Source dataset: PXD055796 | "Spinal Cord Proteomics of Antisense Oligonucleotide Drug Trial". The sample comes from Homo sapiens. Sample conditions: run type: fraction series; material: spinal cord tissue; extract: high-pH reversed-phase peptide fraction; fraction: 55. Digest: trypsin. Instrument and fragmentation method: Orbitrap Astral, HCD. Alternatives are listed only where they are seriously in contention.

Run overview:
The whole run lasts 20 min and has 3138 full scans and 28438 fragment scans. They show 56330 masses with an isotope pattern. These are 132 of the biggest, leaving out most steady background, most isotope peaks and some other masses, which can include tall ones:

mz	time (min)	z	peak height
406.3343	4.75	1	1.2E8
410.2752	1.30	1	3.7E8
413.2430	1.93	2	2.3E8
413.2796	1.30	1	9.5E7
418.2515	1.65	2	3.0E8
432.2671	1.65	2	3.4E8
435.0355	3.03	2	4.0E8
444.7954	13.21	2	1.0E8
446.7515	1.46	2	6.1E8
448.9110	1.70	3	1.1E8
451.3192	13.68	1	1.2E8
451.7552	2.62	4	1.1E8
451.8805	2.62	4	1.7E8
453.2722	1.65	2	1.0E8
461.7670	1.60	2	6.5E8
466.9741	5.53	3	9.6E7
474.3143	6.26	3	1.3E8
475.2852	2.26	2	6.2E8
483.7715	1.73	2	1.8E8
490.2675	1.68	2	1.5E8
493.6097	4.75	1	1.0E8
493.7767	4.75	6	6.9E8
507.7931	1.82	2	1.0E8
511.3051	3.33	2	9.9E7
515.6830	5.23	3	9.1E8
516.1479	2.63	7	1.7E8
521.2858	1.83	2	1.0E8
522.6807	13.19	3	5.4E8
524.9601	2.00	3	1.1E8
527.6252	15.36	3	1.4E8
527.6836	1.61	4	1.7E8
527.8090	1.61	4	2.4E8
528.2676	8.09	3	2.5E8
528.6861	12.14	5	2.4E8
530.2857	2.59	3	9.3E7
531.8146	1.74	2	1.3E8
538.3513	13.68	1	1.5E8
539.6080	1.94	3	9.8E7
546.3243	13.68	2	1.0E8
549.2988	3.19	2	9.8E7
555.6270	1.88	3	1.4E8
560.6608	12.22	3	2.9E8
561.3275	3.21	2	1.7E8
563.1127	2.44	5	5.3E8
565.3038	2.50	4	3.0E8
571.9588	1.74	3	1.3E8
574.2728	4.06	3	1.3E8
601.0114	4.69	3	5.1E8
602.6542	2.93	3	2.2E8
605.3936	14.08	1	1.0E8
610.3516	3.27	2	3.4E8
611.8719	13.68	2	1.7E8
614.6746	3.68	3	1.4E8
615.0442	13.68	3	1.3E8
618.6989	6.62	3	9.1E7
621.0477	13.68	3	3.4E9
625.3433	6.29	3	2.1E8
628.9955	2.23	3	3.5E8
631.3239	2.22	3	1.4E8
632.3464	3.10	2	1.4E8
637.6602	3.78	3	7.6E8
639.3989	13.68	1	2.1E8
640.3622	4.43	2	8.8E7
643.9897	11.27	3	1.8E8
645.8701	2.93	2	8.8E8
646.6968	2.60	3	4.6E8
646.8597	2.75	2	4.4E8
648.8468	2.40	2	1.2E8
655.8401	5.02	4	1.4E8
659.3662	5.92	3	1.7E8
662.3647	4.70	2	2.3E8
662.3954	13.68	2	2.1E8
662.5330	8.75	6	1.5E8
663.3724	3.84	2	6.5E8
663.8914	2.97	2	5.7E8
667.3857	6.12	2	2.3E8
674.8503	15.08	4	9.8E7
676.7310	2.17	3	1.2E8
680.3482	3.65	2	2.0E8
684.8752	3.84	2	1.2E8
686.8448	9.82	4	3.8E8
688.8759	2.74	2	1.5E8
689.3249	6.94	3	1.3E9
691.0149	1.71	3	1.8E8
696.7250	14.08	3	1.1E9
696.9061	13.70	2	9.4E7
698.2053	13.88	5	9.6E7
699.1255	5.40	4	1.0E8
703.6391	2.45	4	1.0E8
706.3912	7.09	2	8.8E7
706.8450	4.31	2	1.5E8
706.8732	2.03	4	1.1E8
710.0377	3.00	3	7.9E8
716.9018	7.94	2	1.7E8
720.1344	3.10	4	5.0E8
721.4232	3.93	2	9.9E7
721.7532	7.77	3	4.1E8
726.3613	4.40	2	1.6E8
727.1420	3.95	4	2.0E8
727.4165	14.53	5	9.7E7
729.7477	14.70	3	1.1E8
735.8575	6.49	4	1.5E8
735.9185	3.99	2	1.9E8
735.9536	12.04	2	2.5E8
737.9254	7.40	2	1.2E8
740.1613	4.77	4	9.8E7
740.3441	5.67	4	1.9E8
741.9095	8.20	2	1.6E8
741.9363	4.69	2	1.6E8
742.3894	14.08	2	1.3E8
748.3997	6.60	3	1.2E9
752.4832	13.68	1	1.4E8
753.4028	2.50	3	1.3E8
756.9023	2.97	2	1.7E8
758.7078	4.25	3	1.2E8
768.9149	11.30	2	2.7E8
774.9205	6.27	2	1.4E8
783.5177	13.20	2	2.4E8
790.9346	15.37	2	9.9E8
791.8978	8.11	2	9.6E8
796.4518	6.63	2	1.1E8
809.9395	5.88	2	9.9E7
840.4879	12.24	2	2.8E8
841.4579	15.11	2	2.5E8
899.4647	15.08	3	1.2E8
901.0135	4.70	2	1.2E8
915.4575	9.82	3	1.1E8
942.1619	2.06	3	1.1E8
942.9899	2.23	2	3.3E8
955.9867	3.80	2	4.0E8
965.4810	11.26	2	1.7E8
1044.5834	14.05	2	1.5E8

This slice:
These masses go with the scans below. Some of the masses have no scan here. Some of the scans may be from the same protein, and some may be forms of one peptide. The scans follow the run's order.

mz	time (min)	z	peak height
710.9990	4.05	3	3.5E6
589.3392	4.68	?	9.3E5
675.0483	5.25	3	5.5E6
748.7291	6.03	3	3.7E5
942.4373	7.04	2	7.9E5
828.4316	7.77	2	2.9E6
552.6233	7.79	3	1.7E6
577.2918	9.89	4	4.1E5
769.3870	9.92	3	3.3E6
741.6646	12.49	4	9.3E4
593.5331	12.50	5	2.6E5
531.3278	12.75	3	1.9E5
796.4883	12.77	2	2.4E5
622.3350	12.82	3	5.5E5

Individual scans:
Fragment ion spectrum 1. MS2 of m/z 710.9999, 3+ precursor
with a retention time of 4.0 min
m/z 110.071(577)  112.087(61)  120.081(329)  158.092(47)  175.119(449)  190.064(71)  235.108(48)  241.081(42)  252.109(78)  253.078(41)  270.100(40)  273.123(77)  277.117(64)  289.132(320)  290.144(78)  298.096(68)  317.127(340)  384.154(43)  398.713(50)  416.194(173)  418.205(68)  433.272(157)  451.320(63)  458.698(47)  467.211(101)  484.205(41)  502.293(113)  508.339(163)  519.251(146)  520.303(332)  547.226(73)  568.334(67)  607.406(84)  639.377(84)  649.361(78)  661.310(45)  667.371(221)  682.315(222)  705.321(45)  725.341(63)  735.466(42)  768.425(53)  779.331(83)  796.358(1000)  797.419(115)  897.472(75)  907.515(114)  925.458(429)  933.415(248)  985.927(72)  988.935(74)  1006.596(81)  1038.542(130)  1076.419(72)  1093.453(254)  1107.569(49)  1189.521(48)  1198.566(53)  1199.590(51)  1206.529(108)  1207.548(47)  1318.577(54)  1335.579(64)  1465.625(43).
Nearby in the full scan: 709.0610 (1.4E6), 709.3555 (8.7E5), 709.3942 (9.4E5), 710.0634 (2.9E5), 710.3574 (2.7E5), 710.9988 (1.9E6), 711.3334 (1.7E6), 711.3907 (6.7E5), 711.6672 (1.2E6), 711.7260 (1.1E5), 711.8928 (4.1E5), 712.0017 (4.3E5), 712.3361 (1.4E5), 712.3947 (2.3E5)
Putative peptide: [TMTpro]-GASFEELC[Carbamidomethyl]HNYTQDR - 99%
Assignments: 796.358: y6+, 110.071: Imm-H, 175.119: y1+, 925.458: b6+, 520.303: b3+, 120.081: Imm-F, 1093.453: y8+, 933.415: y7+, 682.315: y5+, 667.371: b4+, 433.272: b2+, 519.251: y4+, 1038.542: b7+, 502.293: b3-H2O+, 1206.529: y9+, 467.211: y7++, 639.377: a4+, 779.331: y6-NH3+, 649.361: b4-H2O+, 252.109: internal HN, 290.144: y2+, 547.226: y8++, 1076.419: y8-NH3+, 298.096: internal C[Carbamidomethyl]H, 418.205: y3+, 277.117: internal FE, 1335.579: y10+, 725.341: b10++, 112.087: Imm-R-NH3, 1198.566: b8+, 235.108: internal SF, 458.698: y7-NH3++, 158.092: y1-NH3+, 705.321: precursor-NH3+++, 270.100: internal C[Carbamidomethyl]H-CO

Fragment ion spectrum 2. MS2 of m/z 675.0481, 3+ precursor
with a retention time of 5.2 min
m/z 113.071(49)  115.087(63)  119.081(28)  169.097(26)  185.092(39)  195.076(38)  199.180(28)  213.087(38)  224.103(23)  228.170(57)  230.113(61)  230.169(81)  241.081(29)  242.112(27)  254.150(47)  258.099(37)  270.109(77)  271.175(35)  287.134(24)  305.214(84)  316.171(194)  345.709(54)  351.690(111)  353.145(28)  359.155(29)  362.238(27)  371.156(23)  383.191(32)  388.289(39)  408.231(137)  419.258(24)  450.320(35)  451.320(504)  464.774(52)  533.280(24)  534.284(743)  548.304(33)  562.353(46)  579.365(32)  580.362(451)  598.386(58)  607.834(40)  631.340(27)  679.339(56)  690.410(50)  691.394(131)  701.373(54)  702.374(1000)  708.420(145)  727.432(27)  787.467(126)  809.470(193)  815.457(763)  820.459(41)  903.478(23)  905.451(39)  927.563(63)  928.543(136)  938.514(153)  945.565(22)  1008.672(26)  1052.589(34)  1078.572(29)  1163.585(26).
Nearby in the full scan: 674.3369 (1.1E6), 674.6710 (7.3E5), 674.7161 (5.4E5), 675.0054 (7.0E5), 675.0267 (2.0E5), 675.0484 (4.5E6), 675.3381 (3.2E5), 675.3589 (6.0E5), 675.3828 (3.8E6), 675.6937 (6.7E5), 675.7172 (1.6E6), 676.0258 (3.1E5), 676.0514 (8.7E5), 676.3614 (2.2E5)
Putative peptide: [TMTpro]-GGDPALIR[Deamidated]ETQEK[TMTpro] - 90%
Assignments: 702.374: b5+, 815.457: b6+, 534.284: b3+, 451.320: y1+, 580.362: y2+, 809.470: y4+, 938.514: y5+, 708.420: y3+, 928.543: b7+, 691.394: y3-NH3+, 787.467: a6+, 305.214: tag ion, 270.109: internal GDP, 230.113: internal TQ, 345.709: y3-H2O++, 690.410: y3-H2O+, 562.353: y2-H2O+, 607.834: b9++, 185.092: internal DP-CO, 213.087: internal DP, 271.175: internal IR[Deamidated], 548.304: y6++, 1078.572: y6-NH3+, 359.155: internal ETQ, 631.340: b4+, 362.238: b1+, 169.097: internal PA, 287.134: internal R[Deamidated]E, 419.258: b2+

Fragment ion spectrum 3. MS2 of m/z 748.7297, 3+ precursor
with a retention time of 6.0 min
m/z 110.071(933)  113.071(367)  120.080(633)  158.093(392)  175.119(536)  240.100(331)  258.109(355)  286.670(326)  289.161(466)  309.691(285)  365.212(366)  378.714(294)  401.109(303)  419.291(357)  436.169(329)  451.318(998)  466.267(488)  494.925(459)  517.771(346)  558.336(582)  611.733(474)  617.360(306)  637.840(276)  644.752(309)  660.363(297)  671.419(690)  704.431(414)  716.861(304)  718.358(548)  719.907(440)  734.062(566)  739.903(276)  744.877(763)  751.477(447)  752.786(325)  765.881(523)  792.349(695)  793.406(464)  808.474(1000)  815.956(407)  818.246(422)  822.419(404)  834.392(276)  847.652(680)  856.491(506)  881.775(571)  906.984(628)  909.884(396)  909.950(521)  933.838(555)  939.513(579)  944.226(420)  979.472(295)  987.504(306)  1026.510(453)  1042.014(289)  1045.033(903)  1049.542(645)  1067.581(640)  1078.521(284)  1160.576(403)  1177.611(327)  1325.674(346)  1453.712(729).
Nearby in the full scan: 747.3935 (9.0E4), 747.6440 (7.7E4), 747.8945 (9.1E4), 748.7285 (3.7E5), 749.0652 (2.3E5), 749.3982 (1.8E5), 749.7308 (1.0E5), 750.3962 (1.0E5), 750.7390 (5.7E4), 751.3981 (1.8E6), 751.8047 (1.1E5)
Putative peptide: [TMTpro]-R[Deamidated]SELEEQQMHLNVGLR - 80%
Assignments: 808.474: y7+, 110.071: Imm-H, 1453.712: y12+, 671.419: y6+, 1049.542: b6+, 1067.581: y9+, 558.336: y5+, 939.513: y8+, 718.358: y12-H2O++, 175.119: y1+, 1026.510: b15-H2O++, 1160.576: b7-NH3+, 158.093: y1-NH3+, 1177.611: b7+, 660.363: b3-H2O+

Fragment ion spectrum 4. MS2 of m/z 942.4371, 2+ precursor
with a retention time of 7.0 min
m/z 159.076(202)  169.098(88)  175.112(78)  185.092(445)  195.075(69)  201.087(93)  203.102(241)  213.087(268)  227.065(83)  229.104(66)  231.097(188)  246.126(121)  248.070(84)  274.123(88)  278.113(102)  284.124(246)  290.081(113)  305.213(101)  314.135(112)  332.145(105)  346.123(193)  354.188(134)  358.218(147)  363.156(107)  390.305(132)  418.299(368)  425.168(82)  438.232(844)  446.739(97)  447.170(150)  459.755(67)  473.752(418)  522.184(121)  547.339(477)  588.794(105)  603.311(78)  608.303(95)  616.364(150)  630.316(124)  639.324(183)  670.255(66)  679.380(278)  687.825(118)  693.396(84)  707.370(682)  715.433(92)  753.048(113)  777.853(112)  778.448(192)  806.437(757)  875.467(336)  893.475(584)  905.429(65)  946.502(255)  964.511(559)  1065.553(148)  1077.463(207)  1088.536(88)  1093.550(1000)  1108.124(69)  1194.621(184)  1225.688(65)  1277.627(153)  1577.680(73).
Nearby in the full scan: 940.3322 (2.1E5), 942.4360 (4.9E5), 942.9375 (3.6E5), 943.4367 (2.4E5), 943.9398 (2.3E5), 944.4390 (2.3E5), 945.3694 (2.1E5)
Putative peptide: not identified

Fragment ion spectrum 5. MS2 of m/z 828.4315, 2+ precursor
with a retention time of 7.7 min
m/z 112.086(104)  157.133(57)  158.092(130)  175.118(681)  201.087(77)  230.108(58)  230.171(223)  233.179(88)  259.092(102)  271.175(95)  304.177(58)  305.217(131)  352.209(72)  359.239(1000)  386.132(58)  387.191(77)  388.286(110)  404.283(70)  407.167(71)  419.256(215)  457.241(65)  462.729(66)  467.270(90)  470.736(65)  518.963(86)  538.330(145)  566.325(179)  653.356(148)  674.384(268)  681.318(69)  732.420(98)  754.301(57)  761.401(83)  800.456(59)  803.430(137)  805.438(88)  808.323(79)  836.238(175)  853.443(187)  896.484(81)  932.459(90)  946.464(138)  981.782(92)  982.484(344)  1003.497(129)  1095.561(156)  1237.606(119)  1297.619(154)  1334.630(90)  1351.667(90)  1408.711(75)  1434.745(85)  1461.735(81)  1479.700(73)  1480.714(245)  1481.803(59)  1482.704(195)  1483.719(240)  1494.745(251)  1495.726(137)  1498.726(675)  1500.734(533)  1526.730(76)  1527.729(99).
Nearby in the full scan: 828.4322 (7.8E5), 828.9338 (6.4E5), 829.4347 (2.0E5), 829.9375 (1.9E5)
Putative peptide: [TMTpro]-NFSAEEISDAIR - 99%
Assignments: 359.239: y3+, 175.118: y1+, 982.484: b6+, 674.384: y6+, 419.256: b1+, 853.443: b5+, 566.325: b2+, 1095.561: b7+, 1297.619: b9+, 653.356: b3+, 538.330: a2+, 803.430: y7+, 158.092: y1-NH3+, 1003.497: y9+, 1237.606: y11+, 112.086: Imm-R-NH3, 259.092: internal EE, 271.175: y2-NH3+, 932.459: y8+, 201.087: internal AE, 457.241: y4-NH3+

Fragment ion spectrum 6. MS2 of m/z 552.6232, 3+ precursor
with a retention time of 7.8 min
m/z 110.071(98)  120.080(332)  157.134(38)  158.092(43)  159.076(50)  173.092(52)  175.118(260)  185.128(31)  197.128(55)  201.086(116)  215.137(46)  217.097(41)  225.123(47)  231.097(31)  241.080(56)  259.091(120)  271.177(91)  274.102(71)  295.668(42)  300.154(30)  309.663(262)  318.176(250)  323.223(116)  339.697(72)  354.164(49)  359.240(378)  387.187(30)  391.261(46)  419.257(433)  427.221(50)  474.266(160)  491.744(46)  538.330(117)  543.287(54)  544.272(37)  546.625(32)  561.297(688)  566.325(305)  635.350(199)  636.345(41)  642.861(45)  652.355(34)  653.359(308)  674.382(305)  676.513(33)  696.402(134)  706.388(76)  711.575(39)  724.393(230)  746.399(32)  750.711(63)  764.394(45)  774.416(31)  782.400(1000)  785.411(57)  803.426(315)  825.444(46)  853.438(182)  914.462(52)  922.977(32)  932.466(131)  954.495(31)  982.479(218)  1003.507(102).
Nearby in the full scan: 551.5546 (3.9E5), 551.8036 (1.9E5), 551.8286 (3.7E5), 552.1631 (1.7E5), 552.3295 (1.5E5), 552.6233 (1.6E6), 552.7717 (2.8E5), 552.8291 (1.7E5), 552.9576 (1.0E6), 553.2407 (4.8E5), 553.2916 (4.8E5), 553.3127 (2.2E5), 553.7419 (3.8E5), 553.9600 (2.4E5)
Same neutral mass as scan 5, in a different charge state and at about the same time. Shared peaks include scan 5's b5+, b6+, y1+, y3+, y6+, y7+, y8+ and y9+.
Putative peptide: [TMTpro]-NFSAEEISDAIR - 99%
Assignments: 561.297: y5+, 419.257: b1+, 359.240: y3+, 120.080: Imm-F, 803.426: y7+, 653.359: b3+, 566.325: b2+, 674.382: y6+, 175.118: y1+, 724.393: b4+, 982.479: b6+, 635.350: b3-H2O+, 853.438: b5+, 474.266: y4+, 696.402: a4+, 932.466: y8+, 259.091: internal EE, 538.330: a2+, 201.086: internal AE, 1003.507: y9+, 271.177: y2-NH3+, 706.388: b4-H2O+, 274.102: internal SDA, 785.411: y7-H2O+, 241.080: internal EE-H2O, 543.287: y5-H2O+, 173.092: internal AE-CO, 914.462: y8-H2O+, 159.076: internal SA, 391.261: a1+, 825.444: a5+, 158.092: y1-NH3+, 157.134: internal AI-CO, 544.272: y5-NH3+, 231.097: internal EE-CO, 185.128: internal AI, 387.187: internal ISDA, 300.154: internal DAI

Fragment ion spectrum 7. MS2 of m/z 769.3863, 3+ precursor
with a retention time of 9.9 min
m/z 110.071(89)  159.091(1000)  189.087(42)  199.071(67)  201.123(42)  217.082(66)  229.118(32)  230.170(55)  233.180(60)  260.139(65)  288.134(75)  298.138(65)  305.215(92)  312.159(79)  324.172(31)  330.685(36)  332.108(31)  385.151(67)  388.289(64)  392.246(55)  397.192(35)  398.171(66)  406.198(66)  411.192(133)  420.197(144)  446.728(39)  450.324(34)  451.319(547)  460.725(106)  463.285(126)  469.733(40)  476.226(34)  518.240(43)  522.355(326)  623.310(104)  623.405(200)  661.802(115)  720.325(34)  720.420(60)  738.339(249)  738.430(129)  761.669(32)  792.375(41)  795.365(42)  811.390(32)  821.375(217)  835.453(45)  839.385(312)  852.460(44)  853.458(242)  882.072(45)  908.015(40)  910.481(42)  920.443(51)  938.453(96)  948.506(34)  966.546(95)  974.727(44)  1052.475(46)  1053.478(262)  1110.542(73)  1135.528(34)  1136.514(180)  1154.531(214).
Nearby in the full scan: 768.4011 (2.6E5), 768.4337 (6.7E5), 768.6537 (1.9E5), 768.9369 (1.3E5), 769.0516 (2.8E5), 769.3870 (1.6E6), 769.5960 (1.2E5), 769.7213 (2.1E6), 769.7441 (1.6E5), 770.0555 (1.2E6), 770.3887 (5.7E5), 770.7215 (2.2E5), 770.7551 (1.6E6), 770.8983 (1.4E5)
Putative peptide: [TMTpro]-SAC[Carbamidomethyl]DTVDTWLDDTAK[TMTpro] - 99%
Assignments: 159.091: Imm-W, 451.319: y1+, 522.355: y2+, 839.385: b5+, 1053.478: b7+, 738.339: b4+, 853.458: y5+, 821.375: b5-H2O+, 1154.531: b8+, 623.405: y3+, 1136.514: b8-H2O+, 738.430: y4+, 463.285: b2+, 623.310: b3+, 938.453: b6+, 966.546: y6+, 305.215: tag ion, 288.134: internal TW, 199.071: internal DT-H2O, 217.082: internal DT, 260.139: internal TW-CO, 720.420: y4-H2O+, 392.246: b1+, 920.443: b6-H2O+, 835.453: y5-H2O+, 201.123: internal TV, 189.087: internal DT-CO, 720.325: b4-H2O+, 811.390: a5+, 229.118: internal LD, 332.108: internal DDT

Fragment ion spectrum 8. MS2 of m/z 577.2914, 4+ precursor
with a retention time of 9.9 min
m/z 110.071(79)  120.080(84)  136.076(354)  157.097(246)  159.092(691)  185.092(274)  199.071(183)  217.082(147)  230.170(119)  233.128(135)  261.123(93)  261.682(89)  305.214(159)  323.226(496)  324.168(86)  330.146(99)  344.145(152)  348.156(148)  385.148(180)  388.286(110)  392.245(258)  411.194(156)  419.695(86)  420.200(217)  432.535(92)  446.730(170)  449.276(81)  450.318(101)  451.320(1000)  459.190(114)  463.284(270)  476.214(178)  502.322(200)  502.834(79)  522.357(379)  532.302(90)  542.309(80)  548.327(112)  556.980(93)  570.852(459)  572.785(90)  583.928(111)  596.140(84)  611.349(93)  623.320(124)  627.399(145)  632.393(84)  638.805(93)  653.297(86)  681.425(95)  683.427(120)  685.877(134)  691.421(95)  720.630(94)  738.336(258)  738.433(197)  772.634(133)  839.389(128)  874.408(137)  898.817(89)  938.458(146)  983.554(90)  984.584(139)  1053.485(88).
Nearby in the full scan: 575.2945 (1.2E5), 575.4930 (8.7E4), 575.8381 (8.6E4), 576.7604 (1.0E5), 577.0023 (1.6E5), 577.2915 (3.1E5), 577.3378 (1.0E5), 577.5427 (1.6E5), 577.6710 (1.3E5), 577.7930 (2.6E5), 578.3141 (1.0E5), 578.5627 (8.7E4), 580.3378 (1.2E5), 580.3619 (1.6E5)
The same neutral mass as scan 7, in a different charge state and at about the same time. Recurring here: that scan's b3+, b4+, b5+, b6+, b7+, y1+, y2+ and y4+.
Putative peptide: [TMTpro]-SAC[Carbamidomethyl]DTVDTWLDDTAK[TMTpro] - 99%
Assignments: 451.320: y1+, 159.092: Imm-W, 522.357: y2+, 463.284: b2+, 392.245: b1+, 738.336: b4+, 738.433: y4+, 305.214: tag ion, 344.145: internal LDD, 938.458: b6+, 839.389: b5+, 623.320: b3+, 572.785: precursor-H2O++++, 261.682: y2++, 1053.485: b7+

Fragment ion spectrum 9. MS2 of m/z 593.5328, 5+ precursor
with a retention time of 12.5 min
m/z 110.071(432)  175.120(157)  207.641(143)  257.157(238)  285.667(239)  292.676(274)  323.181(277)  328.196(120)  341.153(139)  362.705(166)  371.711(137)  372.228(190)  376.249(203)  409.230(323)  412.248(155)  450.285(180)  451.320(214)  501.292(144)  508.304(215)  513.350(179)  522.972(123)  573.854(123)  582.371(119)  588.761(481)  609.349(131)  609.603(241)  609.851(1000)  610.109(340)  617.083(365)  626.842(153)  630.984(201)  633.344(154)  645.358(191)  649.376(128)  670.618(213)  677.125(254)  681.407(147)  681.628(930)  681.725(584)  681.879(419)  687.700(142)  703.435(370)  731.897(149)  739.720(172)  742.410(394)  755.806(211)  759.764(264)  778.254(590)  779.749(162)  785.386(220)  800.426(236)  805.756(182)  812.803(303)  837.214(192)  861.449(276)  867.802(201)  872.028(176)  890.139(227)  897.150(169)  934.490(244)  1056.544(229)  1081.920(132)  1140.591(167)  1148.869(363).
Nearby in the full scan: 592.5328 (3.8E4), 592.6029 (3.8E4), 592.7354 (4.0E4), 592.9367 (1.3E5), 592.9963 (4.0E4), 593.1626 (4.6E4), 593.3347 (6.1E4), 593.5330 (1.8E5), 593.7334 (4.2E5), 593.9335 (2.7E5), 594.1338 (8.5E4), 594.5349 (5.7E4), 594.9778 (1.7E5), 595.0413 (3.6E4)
Putative peptide: [TMTpro]-AHAASVFLTLLHFDSPPIPHVPHR - 90%
Assignments: 110.071: Imm-H, 742.410: b5+, 409.230: y3+, 323.181: y5++, 292.676: b3++, 257.157: b2++, 508.304: y4+, 376.249: b1+, 645.358: y5+, 362.705: b5-H2O++, 175.120: y1+, 412.248: b6-H2O++, 371.711: b5++, 649.376: b10-H2O++, 328.196: b4++

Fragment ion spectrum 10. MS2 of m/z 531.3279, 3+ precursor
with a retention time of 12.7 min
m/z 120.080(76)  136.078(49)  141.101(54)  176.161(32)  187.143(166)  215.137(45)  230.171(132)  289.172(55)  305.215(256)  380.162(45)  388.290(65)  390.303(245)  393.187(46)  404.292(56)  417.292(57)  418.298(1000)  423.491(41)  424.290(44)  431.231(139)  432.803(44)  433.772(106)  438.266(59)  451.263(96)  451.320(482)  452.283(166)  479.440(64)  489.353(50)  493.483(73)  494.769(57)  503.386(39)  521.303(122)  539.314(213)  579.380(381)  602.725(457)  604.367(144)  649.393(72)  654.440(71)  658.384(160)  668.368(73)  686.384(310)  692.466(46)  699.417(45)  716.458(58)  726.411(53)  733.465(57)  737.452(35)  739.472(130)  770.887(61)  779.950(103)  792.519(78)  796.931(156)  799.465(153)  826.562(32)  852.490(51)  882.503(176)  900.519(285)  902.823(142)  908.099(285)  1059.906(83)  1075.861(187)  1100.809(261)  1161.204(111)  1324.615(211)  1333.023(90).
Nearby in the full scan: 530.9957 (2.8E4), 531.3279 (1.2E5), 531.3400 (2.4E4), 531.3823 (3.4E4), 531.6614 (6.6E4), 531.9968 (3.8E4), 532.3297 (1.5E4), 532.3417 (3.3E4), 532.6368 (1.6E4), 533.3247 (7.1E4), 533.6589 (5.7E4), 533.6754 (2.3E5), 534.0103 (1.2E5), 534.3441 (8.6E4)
Putative peptide: [TMTpro]-FSFITLGAK[TMTpro] - 99%
Assignments: 451.320: y1+, 579.380: y3+, 686.384: b3+, 900.519: b5+, 305.215: tag ion, 539.314: b2+, 882.503: b5-H2O+, 452.283: b1+, 658.384: a3+, 799.465: b4+, 521.303: b2-H2O+, 120.080: Imm-F, 668.368: b3-H2O+, 692.466: y4+, 424.290: a1+

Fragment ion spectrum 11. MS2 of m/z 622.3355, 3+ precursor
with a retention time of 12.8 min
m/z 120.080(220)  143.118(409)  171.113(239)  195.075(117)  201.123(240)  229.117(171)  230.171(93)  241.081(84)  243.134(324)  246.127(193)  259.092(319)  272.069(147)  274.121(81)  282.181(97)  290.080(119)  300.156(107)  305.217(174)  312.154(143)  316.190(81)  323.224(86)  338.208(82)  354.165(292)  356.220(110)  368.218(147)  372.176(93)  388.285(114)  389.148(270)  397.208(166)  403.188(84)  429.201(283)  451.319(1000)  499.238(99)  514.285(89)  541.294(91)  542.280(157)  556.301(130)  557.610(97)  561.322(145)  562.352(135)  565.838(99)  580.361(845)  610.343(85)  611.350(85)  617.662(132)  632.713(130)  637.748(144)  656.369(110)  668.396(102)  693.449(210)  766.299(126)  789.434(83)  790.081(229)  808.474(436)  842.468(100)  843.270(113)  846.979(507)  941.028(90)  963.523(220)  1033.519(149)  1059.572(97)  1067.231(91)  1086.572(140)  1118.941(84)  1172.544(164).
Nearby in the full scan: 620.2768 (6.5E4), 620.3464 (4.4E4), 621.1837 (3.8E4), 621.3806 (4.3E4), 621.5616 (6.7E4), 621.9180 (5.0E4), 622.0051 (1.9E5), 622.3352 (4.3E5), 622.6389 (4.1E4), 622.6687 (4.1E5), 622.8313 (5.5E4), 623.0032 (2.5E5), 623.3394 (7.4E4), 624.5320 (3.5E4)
Putative peptide: AVEELLEC[Carbamidomethyl]LDLEK[TMTpro] - 99%
Assignments: 451.319: y1+, 580.361: y2+, 808.474: y4+, 143.118: a2+, 354.165: internal EEL-H2O, 429.201: b4+, 389.148: internal C[Carbamidomethyl]LD, 171.113: b2+, 693.449: y3+, 1172.544: b10+, 542.280: b5+, 562.352: y2-H2O+, 356.220: internal ELL, 300.156: b3+, 372.176: internal EEL, 541.294: y6++, 514.285: a5+, 338.208: internal ELL-H2O

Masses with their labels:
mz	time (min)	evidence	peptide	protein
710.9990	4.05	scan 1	[TMTpro]-GASFEELC[Carbamidomethyl]HNYTQDR	MYO18A
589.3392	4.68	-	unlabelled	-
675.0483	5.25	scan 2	[TMTpro]-GGDPALIR[Deamidated]ETQEK[TMTpro]	SARS1
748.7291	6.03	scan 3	[TMTpro]-R[Deamidated]SELEEQQMHLNVGLR (uncertain)	DYNC1H1, if the peptide is right
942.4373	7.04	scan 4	unlabelled	-
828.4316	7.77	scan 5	[TMTpro]-NFSAEEISDAIR	DYNC1H1
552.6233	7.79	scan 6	[TMTpro]-NFSAEEISDAIR	DYNC1H1
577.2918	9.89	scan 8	[TMTpro]-SAC[Carbamidomethyl]DTVDTWLDDTAK[TMTpro]	DYNC1H1
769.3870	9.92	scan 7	[TMTpro]-SAC[Carbamidomethyl]DTVDTWLDDTAK[TMTpro]	DYNC1H1
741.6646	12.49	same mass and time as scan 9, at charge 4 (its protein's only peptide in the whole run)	[TMTpro]-AHAASVFLTLLHFDSPPIPHVPHR	TBCD (rests on one peptide)
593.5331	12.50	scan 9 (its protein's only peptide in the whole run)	[TMTpro]-AHAASVFLTLLHFDSPPIPHVPHR	TBCD (rests on one peptide)
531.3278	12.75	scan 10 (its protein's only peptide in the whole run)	[TMTpro]-FSFITLGAK[TMTpro]	SIPA1L2 (rests on one peptide)
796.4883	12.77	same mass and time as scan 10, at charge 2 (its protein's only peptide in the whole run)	[TMTpro]-FSFITLGAK[TMTpro]	SIPA1L2 (rests on one peptide)
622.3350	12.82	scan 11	AVEELLEC[Carbamidomethyl]LDLEK[TMTpro]	MYO18A

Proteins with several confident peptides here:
- Scans 1 and 11: 2 peptides of Unconventional myosin-XVIIIa (MYO18A, Q92614). These scans cover residues 804-818 and 1148-1160 of its 2054 residues.
- Scans 5, 6, 7 and 8: 2 peptides of Cytoplasmic dynein 1 heavy chain 1 (DYNC1H1, Q14204). These scans cover residues 3353-3364 and 4214-4228 of its 4646 residues. Scan 3 may belong here too.